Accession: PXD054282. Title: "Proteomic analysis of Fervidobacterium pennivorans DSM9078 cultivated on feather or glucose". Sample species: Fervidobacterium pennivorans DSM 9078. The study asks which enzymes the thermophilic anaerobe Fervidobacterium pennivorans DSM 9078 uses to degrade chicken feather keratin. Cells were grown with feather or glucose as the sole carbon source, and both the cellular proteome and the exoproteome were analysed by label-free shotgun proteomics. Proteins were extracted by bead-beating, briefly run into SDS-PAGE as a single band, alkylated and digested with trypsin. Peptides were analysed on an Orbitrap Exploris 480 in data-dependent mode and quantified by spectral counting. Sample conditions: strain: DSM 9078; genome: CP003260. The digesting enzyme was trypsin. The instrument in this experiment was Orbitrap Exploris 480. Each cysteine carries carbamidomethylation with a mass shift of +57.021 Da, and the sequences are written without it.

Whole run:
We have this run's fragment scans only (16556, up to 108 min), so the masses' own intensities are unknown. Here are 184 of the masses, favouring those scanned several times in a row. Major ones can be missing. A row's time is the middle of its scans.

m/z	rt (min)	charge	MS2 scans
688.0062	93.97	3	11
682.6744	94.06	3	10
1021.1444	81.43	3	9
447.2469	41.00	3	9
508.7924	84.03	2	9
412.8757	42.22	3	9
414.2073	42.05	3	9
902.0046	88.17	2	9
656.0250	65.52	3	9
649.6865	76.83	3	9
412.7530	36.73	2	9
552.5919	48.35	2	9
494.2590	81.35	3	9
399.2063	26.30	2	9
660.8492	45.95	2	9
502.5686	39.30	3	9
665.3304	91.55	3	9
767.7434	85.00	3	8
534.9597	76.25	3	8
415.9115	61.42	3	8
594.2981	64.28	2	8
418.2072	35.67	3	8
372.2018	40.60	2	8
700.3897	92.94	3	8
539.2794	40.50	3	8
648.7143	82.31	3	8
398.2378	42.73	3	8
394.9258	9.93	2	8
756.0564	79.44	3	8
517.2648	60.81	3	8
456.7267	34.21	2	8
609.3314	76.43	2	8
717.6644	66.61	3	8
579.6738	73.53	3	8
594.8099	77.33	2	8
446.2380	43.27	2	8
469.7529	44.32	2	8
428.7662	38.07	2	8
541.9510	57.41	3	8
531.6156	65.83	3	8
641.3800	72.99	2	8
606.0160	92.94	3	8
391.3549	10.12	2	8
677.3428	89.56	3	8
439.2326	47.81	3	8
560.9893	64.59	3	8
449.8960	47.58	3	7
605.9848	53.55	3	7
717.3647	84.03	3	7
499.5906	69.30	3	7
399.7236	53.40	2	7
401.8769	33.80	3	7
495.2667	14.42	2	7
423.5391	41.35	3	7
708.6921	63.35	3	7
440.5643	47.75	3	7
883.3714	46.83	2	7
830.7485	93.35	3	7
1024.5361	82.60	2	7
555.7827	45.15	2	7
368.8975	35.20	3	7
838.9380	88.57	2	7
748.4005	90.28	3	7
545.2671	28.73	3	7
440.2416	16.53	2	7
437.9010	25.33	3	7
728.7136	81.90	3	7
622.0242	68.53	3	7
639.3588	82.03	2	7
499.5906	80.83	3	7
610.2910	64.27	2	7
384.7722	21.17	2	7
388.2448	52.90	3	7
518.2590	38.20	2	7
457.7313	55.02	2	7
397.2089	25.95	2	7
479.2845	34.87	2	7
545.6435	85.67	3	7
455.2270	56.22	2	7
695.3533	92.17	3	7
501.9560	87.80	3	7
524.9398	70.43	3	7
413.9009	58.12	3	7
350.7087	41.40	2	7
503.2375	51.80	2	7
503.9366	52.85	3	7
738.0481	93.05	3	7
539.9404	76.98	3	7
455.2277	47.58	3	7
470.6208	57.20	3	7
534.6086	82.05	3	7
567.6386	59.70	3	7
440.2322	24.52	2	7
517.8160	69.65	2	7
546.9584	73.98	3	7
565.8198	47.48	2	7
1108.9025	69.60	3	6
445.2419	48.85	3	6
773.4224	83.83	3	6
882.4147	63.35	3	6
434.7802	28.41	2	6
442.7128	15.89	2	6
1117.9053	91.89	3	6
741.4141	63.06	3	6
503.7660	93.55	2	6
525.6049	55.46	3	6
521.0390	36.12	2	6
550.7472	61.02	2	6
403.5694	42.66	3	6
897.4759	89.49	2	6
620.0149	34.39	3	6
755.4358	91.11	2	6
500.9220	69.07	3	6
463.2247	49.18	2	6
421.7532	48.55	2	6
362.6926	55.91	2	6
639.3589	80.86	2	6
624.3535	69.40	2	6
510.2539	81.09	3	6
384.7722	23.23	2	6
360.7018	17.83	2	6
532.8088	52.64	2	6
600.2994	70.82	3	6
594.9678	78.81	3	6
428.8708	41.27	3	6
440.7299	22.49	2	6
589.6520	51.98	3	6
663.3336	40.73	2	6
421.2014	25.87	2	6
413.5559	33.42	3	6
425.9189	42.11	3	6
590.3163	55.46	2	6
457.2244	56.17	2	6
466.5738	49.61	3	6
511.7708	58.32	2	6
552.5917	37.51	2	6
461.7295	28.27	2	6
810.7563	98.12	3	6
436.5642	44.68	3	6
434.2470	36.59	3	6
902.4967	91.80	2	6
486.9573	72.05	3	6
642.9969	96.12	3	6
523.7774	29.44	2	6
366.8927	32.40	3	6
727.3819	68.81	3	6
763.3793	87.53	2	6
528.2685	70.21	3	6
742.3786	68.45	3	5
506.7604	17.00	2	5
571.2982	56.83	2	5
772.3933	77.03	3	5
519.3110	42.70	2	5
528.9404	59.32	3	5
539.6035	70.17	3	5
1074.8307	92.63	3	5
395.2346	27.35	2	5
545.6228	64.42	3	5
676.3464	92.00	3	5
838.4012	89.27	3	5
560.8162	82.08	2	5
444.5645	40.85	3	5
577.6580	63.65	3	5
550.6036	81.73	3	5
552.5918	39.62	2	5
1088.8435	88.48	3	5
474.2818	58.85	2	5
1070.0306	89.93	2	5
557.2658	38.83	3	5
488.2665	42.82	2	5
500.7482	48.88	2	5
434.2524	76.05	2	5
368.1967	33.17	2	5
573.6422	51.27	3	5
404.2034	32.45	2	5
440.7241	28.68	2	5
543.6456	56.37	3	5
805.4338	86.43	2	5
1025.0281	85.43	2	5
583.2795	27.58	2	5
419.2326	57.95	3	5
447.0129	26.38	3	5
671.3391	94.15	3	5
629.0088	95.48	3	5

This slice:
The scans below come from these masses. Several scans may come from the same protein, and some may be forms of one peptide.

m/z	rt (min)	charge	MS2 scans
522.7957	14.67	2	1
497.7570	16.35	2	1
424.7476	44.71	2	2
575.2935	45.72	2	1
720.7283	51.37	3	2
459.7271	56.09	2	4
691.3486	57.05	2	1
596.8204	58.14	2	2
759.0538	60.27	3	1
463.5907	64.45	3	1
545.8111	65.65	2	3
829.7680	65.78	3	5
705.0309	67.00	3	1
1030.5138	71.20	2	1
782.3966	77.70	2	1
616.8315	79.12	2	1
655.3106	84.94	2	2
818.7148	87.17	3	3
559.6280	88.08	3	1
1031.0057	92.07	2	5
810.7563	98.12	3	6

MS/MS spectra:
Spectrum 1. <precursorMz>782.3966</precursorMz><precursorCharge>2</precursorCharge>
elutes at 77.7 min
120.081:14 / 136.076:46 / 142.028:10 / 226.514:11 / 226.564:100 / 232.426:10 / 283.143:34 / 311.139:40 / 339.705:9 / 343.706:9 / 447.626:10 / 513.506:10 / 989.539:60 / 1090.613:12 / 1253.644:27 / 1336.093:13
Annotation:
120.081 Imm-F
136.076 Imm-Y
283.143 a2
311.139 b2
989.539 y8
1253.644 y10
First choice: YFYTPDIVVYQR
Confidence: possible, 60%
Alternatives: another sequence or form [possible, 40%]
From: ABC-type dipeptide transport system, periplasmic component (Ferpe_0409, H9UAK6), if the peptide is right

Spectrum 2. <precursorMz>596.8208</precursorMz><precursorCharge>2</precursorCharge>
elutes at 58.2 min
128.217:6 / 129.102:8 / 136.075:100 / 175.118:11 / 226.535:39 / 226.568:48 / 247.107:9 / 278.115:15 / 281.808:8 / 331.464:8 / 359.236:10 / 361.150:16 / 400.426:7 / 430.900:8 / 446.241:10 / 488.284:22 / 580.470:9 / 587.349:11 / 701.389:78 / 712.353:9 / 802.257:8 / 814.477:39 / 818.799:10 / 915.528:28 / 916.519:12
Annotation:
136.075 Imm-Y
175.118 y1
278.115 b3
359.236 y3
361.150 b4-18
488.284 y4
587.349 y5
701.389 y6
814.477 y7
915.528 y8
First choice: GGYTINVELAR
Confidence: confident, 99%
From: Alkaline phosphatase (Ferpe_2003, H9UEV8)

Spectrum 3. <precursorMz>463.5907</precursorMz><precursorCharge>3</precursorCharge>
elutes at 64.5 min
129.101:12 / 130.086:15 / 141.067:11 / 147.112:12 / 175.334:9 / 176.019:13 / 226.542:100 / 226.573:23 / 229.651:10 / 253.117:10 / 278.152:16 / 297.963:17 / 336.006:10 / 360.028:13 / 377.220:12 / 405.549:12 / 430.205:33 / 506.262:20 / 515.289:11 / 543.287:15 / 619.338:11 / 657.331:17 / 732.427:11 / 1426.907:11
Annotation:
129.101 y1-18
130.086 y1-17
147.112 y1
278.152 y2
377.220 y3
430.205 b4
506.262 y4
515.289 a5
543.287 b5
657.331 b6
732.427 y6
First choice: RTDGLNLIEVMK
Confidence: confident, 99%
From: Alkaline phosphatase (Ferpe_2003, H9UEV8)

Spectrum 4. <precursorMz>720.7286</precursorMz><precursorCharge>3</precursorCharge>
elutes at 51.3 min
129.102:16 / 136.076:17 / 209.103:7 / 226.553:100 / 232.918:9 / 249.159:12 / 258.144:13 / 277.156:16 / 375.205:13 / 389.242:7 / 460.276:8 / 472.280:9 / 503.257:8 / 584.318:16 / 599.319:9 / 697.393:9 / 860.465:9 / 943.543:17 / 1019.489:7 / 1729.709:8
Annotation:
129.102 y1-18
136.076 Imm-Y
209.103 int. AH
249.159 a2
258.144 y2-18
277.156 b2
389.242 y3
460.276 y4
472.280 y9(2+)
584.318 b5
697.393 b6
860.465 b7
943.543 y9
First choice: YIAHVIYKDNPTATLAIEK
Confidence: probable, 90%
From: ABC-type dipeptide transport system, periplasmic component (Ferpe_0409, H9UAK6)

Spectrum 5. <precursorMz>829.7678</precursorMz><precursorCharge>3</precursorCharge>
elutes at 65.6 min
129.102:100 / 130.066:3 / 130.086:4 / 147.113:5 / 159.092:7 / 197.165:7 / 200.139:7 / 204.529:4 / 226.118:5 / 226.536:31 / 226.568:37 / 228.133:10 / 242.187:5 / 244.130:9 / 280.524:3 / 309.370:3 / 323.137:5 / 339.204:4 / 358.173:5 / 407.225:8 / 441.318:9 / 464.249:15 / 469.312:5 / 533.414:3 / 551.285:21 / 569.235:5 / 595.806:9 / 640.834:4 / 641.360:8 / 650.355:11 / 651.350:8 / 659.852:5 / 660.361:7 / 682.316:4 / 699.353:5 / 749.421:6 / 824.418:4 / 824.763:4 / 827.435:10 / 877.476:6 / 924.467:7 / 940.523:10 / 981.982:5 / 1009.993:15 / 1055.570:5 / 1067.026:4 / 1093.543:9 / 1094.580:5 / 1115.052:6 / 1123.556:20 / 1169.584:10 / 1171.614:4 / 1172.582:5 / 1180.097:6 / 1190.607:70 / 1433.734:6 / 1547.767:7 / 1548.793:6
Annotation:
129.102 y1-18
130.086 y1-17
147.113 y1
159.092 Imm-W
200.139 int. IN-28
228.133 int. IN
242.187 b2
244.130 int. DK
339.204 b3-17
358.173 int. NDK
407.225 y3
441.318 a4
464.249 y4
469.312 b4
551.285 y5
595.806 y11(2+)
640.834 b11-17(2+)
641.360 b6
650.355 y6
659.852 y12(2+)
749.421 y7
827.435 b7
877.476 y8
940.523 b8
1009.993 y18(2+)
1093.543 y10
1115.052 y20-17(2+)
1123.556 y20(2+)
1169.584 b10
1172.582 y11-18
1180.097 y21(2+)
1190.607 y11
1433.734 y13
1547.767 y14
First choice: KINIGDWINDKPSEQVVSGPYK
Confidence: confident, 99%
From: ABC-type dipeptide transport system, periplasmic component (Ferpe_0409, H9UAK6)

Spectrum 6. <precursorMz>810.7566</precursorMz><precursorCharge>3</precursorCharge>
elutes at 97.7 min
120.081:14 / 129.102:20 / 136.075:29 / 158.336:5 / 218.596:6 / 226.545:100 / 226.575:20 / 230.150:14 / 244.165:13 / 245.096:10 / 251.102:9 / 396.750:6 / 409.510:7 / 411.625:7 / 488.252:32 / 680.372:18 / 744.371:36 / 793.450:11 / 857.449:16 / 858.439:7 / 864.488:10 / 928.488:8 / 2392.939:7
Annotation:
120.081 Imm-F
129.102 y1-18
136.075 Imm-Y
230.150 b2
244.165 y2
245.096 int. PM(ox)
251.102 int. SY
488.252 y4
680.372 y7-64
744.371 y7
793.450 y8-64
857.449 y8
864.488 y9-64
928.488 y9
First choice: TKPLNYFQFLSYALGAQPM(ox)PK
Confidence: probable, 90%
From: ABC-type dipeptide transport system, periplasmic component (Ferpe_0409, H9UAK6)

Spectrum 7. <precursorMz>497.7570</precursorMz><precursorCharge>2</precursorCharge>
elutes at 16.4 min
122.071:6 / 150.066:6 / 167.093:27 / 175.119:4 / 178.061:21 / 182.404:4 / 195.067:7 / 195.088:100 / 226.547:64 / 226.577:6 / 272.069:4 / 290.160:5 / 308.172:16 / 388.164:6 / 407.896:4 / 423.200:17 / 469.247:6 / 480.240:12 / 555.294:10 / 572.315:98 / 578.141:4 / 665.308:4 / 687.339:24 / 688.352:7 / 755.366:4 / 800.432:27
Annotation:
167.093 a2
175.119 y1
195.088 b2
290.160 b3-18
308.172 b3
423.200 b4
469.247 y8(2+)
555.294 y5-17
572.315 y5
687.339 y6
800.432 y7
First choice: GHLDPVSNR
Confidence: confident, 99%
From: Alkaline phosphatase (Ferpe_2003, H9UEV8)

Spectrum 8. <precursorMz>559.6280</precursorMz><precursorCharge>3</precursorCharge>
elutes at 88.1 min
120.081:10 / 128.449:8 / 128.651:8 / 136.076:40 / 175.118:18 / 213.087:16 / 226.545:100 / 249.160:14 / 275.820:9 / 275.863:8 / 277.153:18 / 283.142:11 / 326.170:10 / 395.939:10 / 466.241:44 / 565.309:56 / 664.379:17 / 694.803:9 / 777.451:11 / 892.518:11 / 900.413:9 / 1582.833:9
Annotation:
120.081 Imm-F
136.076 Imm-Y
175.118 y1
213.087 int. PD
249.160 a2
277.153 b2
326.170 int. PDI
466.241 y3
565.309 y4
664.379 y5
900.413 b7
First choice: LYFYTPDIVVYQR
Confidence: confident, 99%
From: ABC-type dipeptide transport system, periplasmic component (Ferpe_0409, H9UAK6)

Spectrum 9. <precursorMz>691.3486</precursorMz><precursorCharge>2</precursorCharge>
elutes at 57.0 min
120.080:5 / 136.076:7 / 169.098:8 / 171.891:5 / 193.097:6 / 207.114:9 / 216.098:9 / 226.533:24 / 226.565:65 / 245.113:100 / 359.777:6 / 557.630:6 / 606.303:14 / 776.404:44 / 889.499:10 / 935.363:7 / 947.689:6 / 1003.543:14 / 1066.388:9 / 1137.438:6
Annotation:
136.076 Imm-Y
216.098 b3
606.303 y5
776.404 b8
889.499 y8
1003.543 y9
First choice: SAGYNIGLAVTCR
Confidence: probable, 90%
From: Alkaline phosphatase (Ferpe_2003, H9UEV8)

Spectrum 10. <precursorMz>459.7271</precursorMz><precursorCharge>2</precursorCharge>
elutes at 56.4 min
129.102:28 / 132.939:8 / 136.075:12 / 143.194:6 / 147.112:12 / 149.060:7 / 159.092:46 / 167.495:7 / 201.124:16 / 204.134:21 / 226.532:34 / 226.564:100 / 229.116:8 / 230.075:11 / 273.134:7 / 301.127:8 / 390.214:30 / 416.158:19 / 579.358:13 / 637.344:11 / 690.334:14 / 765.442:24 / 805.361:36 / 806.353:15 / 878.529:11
Annotation:
129.102 y1-18
147.112 y1
159.092 Imm-W
201.124 a2
204.134 y2
229.116 b2
390.214 y3
416.158 int. DNW
690.334 y5
805.361 y6
First choice: IDNWWGK
Confidence: confident, 99%
From: ABC-type dipeptide transport system, periplasmic component (Ferpe_0409, H9UAK6)

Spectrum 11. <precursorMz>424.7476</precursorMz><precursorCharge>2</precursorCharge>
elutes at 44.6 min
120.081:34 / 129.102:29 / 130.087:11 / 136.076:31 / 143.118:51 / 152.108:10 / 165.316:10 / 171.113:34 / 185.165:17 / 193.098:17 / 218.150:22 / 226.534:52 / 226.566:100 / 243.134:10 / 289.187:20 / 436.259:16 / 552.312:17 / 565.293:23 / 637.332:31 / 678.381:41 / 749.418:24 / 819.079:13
Annotation:
120.081 Imm-F
129.102 y1-18
130.087 y1-17
143.118 a2
171.113 b2
218.150 y2
243.134 int. LE
289.187 y3
436.259 y4
565.293 y5
678.381 y6
749.418 y7
First choice: VALEFAAK
Confidence: confident, 99%
From: Alkaline phosphatase (Ferpe_2003, H9UEV8)

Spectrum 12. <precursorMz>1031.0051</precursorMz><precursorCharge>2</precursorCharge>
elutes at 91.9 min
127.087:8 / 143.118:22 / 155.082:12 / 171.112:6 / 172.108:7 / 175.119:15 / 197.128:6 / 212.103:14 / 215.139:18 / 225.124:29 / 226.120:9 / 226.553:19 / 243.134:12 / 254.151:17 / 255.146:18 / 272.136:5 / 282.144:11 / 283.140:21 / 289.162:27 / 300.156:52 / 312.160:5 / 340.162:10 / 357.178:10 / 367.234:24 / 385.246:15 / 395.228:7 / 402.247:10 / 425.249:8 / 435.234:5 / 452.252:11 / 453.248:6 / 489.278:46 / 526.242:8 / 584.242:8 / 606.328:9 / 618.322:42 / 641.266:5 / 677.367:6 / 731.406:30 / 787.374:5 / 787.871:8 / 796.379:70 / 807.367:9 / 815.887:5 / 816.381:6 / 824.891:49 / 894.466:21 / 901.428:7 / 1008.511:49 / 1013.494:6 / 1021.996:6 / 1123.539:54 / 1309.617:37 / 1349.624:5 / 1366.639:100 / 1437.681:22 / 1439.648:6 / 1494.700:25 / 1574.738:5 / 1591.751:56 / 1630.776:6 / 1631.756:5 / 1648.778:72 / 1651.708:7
Annotation:
127.087 int. GP-28
143.118 int. LG-28
155.082 int. GP
171.112 int. LG
175.119 y1
212.103 int. GPG
215.139 a2
225.124 b2-18
226.120 int. PGA
243.134 b2
272.136 y2-17
282.144 b3-18
283.140 int. GPGA
289.162 y2
300.156 b3
395.228 b4-18
402.247 y3
452.252 b5-18
489.278 y4
584.242 int. PGAGWD
606.328 b7-18
618.322 y5
677.367 b8-18
731.406 y6
787.374 y14-18(2+)
787.871 y14-17(2+)
796.379 y14(2+)
815.887 y15-18(2+)
816.381 y15-17(2+)
824.891 y15(2+)
894.466 y7
901.428 y17-17(2+)
1008.511 y8
1021.996 prec-18(2+)
1123.539 y9
1309.617 y10
1349.624 y11-17
1366.639 y11
1437.681 y12
1494.700 y13
1574.738 y14-17
1591.751 y14
1630.776 y15-18
1631.756 y15-17
1648.778 y15
First choice: ELGIGPGAGWDNYIESINR
Confidence: confident, 99%
From: ABC-type dipeptide transport system, periplasmic component (Ferpe_0409, H9UAK6)

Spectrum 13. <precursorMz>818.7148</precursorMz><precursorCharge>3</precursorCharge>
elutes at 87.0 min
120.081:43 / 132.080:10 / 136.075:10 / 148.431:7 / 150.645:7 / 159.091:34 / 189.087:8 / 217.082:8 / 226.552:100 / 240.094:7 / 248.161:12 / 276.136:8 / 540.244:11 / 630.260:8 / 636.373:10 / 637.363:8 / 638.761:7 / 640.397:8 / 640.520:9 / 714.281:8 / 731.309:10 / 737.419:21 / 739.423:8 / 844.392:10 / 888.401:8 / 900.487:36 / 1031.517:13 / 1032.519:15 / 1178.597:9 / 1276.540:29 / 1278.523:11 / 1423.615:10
Annotation:
120.081 Imm-F
136.075 Imm-Y
159.091 Imm-W
189.087 int. TS
217.082 int. SE
248.161 y2
276.136 int. FQ
540.244 int. YTFQ
630.260 b11-17(2+)
636.373 y5
714.281 b6-17
731.309 b6
737.419 y6
844.392 b7
900.487 y7
1031.517 y8
1032.519 y8 M+1
1178.597 y9
1276.540 b11
1423.615 b12
First choice: WSDGREITSEDFMYTFQLTK
Confidence: probable, 90%
From: ABC-type dipeptide transport system, periplasmic component (Ferpe_0409, H9UAK6)

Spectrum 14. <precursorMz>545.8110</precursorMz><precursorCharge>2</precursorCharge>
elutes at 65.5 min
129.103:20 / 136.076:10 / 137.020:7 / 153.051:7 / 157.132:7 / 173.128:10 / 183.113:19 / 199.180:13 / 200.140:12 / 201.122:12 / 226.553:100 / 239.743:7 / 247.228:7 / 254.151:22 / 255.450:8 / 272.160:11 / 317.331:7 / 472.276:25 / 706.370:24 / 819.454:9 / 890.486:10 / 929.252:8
Annotation:
129.103 y1-18
173.128 a2
183.113 b2-18
201.122 b2
254.151 b3-18
272.160 b3
472.276 b5
706.370 y6
819.454 y7
890.486 y8
First choice: LSAISFPEVK
Confidence: probable, 90%
From: Alkaline phosphatase (Ferpe_2003, H9UEV8)

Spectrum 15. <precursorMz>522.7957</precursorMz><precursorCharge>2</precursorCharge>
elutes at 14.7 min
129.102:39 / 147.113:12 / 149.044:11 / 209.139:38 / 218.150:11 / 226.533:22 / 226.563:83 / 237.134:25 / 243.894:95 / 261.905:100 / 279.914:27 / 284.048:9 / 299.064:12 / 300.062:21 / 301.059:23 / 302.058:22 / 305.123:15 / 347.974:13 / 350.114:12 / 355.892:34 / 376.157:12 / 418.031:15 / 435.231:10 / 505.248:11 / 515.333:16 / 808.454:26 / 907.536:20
Annotation:
129.102 y1-18
147.113 y1
209.139 a2
218.150 y2
237.134 b2
808.454 y7
907.536 y8
First choice: HVYEGLKAK
Confidence: confident, 98%
From: ABC-type dipeptide transport system, periplasmic component (Ferpe_0409, H9UAK6)

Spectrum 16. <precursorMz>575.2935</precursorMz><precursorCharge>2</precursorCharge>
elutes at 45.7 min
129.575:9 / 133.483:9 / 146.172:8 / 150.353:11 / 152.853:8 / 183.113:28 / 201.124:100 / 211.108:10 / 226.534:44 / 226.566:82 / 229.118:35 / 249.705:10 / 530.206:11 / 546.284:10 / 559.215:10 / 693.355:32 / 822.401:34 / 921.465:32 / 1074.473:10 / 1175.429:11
Annotation:
201.124 a2
211.108 b2-18
229.118 b2
546.284 y5
693.355 y6
822.401 y7
921.465 y8
First choice: EVVEFDNAVK
Confidence: probable, 90%
From: Alkaline phosphatase (Ferpe_2003, H9UEV8)

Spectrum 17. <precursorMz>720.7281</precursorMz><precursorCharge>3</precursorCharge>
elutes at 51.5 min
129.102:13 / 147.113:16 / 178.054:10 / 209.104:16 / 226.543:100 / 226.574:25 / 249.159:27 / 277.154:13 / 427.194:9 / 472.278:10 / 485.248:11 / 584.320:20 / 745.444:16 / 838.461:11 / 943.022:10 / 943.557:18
The same precursor as scan 4 and at about the same time. Recurring here: scan 4's b2, b5, y9 and y9(2+).
Annotation:
129.102 y1-18
147.113 y1
209.104 int. AH
249.159 a2
277.154 b2
472.278 y9(2+)
485.248 b4
584.320 b5
745.444 y7
838.461 y15(2+)
943.022 b17(2+)
943.557 y9
First choice: YIAHVIYKDNPTATLAIEK
Confidence: probable, 90%
From: ABC-type dipeptide transport system, periplasmic component (Ferpe_0409, H9UAK6)

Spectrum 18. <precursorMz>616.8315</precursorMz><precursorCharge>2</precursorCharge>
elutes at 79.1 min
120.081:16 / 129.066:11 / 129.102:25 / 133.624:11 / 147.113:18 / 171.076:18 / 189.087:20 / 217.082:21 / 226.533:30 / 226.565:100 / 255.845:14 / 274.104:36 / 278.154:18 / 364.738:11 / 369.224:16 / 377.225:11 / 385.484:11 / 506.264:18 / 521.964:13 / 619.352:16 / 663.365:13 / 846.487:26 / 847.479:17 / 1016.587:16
Against scan 3, this peptide measures about 156.10 Da lighter. Recurring here: scan 3's y1, y2, y3 and y4. Shifted by that mass: scan 3's b4 to 274.104 (b3 here).
Annotation:
129.102 y1-18
147.113 y1
189.087 a2
217.082 b2
274.104 b3
278.154 y2
377.225 y3
506.264 y4
619.352 y5
846.487 y7
1016.587 y9
First choice: TDGLNLIEVMK
Confidence: confident, 99%
From: Alkaline phosphatase (Ferpe_2003, H9UEV8)

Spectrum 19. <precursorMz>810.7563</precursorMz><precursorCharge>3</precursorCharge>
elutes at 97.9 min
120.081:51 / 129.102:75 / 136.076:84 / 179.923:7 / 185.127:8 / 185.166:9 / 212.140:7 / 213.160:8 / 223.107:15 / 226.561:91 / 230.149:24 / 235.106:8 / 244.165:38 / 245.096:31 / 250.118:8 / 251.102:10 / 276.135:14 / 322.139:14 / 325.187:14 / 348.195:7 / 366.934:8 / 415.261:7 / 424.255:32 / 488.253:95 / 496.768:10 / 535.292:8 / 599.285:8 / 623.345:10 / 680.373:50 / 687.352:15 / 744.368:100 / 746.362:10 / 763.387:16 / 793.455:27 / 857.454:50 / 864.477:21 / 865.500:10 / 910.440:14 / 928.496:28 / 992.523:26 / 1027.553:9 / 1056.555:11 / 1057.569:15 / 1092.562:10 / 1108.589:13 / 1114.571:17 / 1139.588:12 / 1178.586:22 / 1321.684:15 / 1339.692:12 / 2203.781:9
Same precursor as scan 6 and at about the same time. Recurring here: that scan's b2, y2, y4, y7, y8 and y9.
Annotation:
120.081 Imm-F
129.102 y1-18
136.076 Imm-Y
185.127 int. AL
212.140 b2-18
223.107 int. SY-28
230.149 b2
235.106 int. YA
244.165 y2
245.096 int. PM(ox)
251.102 int. SY
276.135 int. FQ
322.139 int. SYA
325.187 int. PLN
424.255 y4-64
488.253 y4
496.768 b8(2+)
599.285 y5-17
680.373 y7-64
687.352 y6
744.368 y7
793.455 y8-64
857.454 y8
928.496 y9
992.523 b8
1027.553 y10-64
1092.562 y19-17(2+)
1139.588 b9
1178.586 y11
1321.684 b11-18
1339.692 b11
First choice: TKPLNYFQFLSYALGAQPM(ox)PK
Confidence: confident, 99%
From: ABC-type dipeptide transport system, periplasmic component (Ferpe_0409, H9UAK6)

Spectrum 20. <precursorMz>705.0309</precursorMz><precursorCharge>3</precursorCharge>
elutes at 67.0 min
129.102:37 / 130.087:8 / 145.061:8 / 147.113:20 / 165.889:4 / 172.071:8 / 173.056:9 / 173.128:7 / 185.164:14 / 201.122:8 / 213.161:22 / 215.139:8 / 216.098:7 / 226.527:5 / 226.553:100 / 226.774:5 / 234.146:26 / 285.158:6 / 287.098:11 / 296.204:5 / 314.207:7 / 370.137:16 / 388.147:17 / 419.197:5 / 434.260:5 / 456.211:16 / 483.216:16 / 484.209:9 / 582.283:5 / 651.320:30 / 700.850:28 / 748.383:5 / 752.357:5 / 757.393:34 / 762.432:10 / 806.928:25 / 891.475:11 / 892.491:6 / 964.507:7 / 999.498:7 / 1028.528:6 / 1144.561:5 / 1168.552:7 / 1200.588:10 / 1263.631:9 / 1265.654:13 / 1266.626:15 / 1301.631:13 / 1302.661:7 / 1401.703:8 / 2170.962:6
Annotation:
129.102 y1-18
130.087 y1-17
145.061 a2
147.113 y1
172.071 int. GN
173.056 b2
173.128 int. VT-28
185.164 int. LV-28
201.122 int. VT
213.161 int. LV
215.139 int. TL
216.098 int. NT
234.146 y2
287.098 b3
314.207 int. TLV
370.137 b4-18
388.147 b4
434.260 y4
483.216 b5-18
484.209 b5-17
582.283 b6-18
651.320 y13(2+)
700.850 y14(2+)
748.383 y15-18(2+)
757.393 y15(2+)
762.432 y8
806.928 y16(2+)
891.475 y9
1028.528 y10
1200.588 y12
1301.631 y13
First choice: DGNTLVIVTGDHETGGLSLSK
Confidence: confident, 99%
From: Alkaline phosphatase (Ferpe_2003, H9UEV8)

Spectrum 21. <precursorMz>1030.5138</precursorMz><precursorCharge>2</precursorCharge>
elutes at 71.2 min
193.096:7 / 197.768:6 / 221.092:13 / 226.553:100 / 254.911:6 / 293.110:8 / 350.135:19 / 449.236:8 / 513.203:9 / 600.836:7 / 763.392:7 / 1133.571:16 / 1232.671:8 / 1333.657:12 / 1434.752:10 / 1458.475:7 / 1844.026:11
Annotation:
193.096 a2
221.092 b2
350.135 b3
449.236 y4
513.203 b4
763.392 y7
1133.571 y10
1232.671 y11
1434.752 y13
First choice: GYEYITTVEQLNTVQSSK
Confidence: probable, 90%
From: Alkaline phosphatase (Ferpe_2003, H9UEV8)

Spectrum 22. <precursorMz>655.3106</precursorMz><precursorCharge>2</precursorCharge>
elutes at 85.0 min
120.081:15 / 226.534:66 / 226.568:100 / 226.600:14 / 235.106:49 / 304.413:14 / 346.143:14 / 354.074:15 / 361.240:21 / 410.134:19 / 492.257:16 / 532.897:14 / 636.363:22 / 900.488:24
Annotation:
120.081 Imm-F
235.106 a2
346.143 b3-64
361.240 y3
410.134 b3
636.363 y5
900.488 y7
First choice: DFM(ox)YTFQLTK
Confidence: possible, 50%
Alternatives: another sequence or form [possible, 50%]
From: ABC-type dipeptide transport system, periplasmic component (Ferpe_0409, H9UAK6), if the peptide is right

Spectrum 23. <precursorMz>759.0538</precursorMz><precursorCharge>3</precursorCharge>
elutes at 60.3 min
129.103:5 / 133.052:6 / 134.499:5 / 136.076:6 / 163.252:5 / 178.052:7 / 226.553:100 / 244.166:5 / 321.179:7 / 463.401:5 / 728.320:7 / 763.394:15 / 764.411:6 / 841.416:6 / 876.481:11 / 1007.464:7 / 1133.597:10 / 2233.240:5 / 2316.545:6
Annotation:
129.103 y1-18
136.076 Imm-Y
321.179 y3
728.320 b6
763.394 y7
841.416 b7
876.481 y8
1133.597 y10
First choice: SKGYEYITTVEQLNTVQSSK
Confidence: probable, 90%
From: Alkaline phosphatase (Ferpe_2003, H9UEV8)

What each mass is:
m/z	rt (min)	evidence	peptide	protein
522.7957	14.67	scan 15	HVYEGLKAK	ABC-type dipeptide transport system, periplasmic component (H9UAK6)
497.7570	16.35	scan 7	GHLDPVSNR	Alkaline phosphatase (H9UEV8)
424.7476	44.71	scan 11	VALEFAAK	Alkaline phosphatase (H9UEV8)
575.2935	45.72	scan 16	EVVEFDNAVK	Alkaline phosphatase (H9UEV8)
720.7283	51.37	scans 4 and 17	YIAHVIYKDNPTATLAIEK	ABC-type dipeptide transport system, periplasmic component (H9UAK6)
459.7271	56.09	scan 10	IDNWWGK	ABC-type dipeptide transport system, periplasmic component (H9UAK6)
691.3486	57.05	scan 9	SAGYNIGLAVTCR	Alkaline phosphatase (H9UEV8)
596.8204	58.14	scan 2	GGYTINVELAR	Alkaline phosphatase (H9UEV8)
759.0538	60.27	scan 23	SKGYEYITTVEQLNTVQSSK	Alkaline phosphatase (H9UEV8)
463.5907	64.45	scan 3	RTDGLNLIEVMK	Alkaline phosphatase (H9UEV8)
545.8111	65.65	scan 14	LSAISFPEVK	Alkaline phosphatase (H9UEV8)
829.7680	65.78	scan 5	KINIGDWINDKPSEQVVSGPYK	ABC-type dipeptide transport system, periplasmic component (H9UAK6)
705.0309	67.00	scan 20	DGNTLVIVTGDHETGGLSLSK	Alkaline phosphatase (H9UEV8)
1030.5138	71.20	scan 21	GYEYITTVEQLNTVQSSK	Alkaline phosphatase (H9UEV8)
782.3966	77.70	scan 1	YFYTPDIVVYQR (uncertain)	ABC-type dipeptide transport system, periplasmic component (H9UAK6), if the peptide is right
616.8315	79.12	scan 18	TDGLNLIEVMK	Alkaline phosphatase (H9UEV8)
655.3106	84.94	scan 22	DFM(ox)YTFQLTK (uncertain)	ABC-type dipeptide transport system, periplasmic component (H9UAK6), if the peptide is right
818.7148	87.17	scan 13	WSDGREITSEDFMYTFQLTK	ABC-type dipeptide transport system, periplasmic component (H9UAK6)
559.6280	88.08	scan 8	LYFYTPDIVVYQR	ABC-type dipeptide transport system, periplasmic component (H9UAK6)
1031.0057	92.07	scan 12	ELGIGPGAGWDNYIESINR	ABC-type dipeptide transport system, periplasmic component (H9UAK6)
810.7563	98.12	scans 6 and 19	TKPLNYFQFLSYALGAQPM(ox)PK	ABC-type dipeptide transport system, periplasmic component (H9UAK6)

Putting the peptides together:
- Scans 2, 3, 7, 9, 11, 14, 16, 18, 20, 21 and 23: 11 peptides of Alkaline phosphatase (Ferpe_2003, H9UEV8). These scans cover residues 106-118, 170-201, 209-217, 266-315 and 421-430 of its 436 residues.
- Scans 4, 5, 6, 8, 10, 12, 13, 15, 17 and 19: 8 peptides of ABC-type dipeptide transport system, periplasmic component (Ferpe_0409, H9UAK6). These scans cover residues 97-135, 147-218 and 228-246 of its 604 residues. Scans 1 and 22 may belong here too.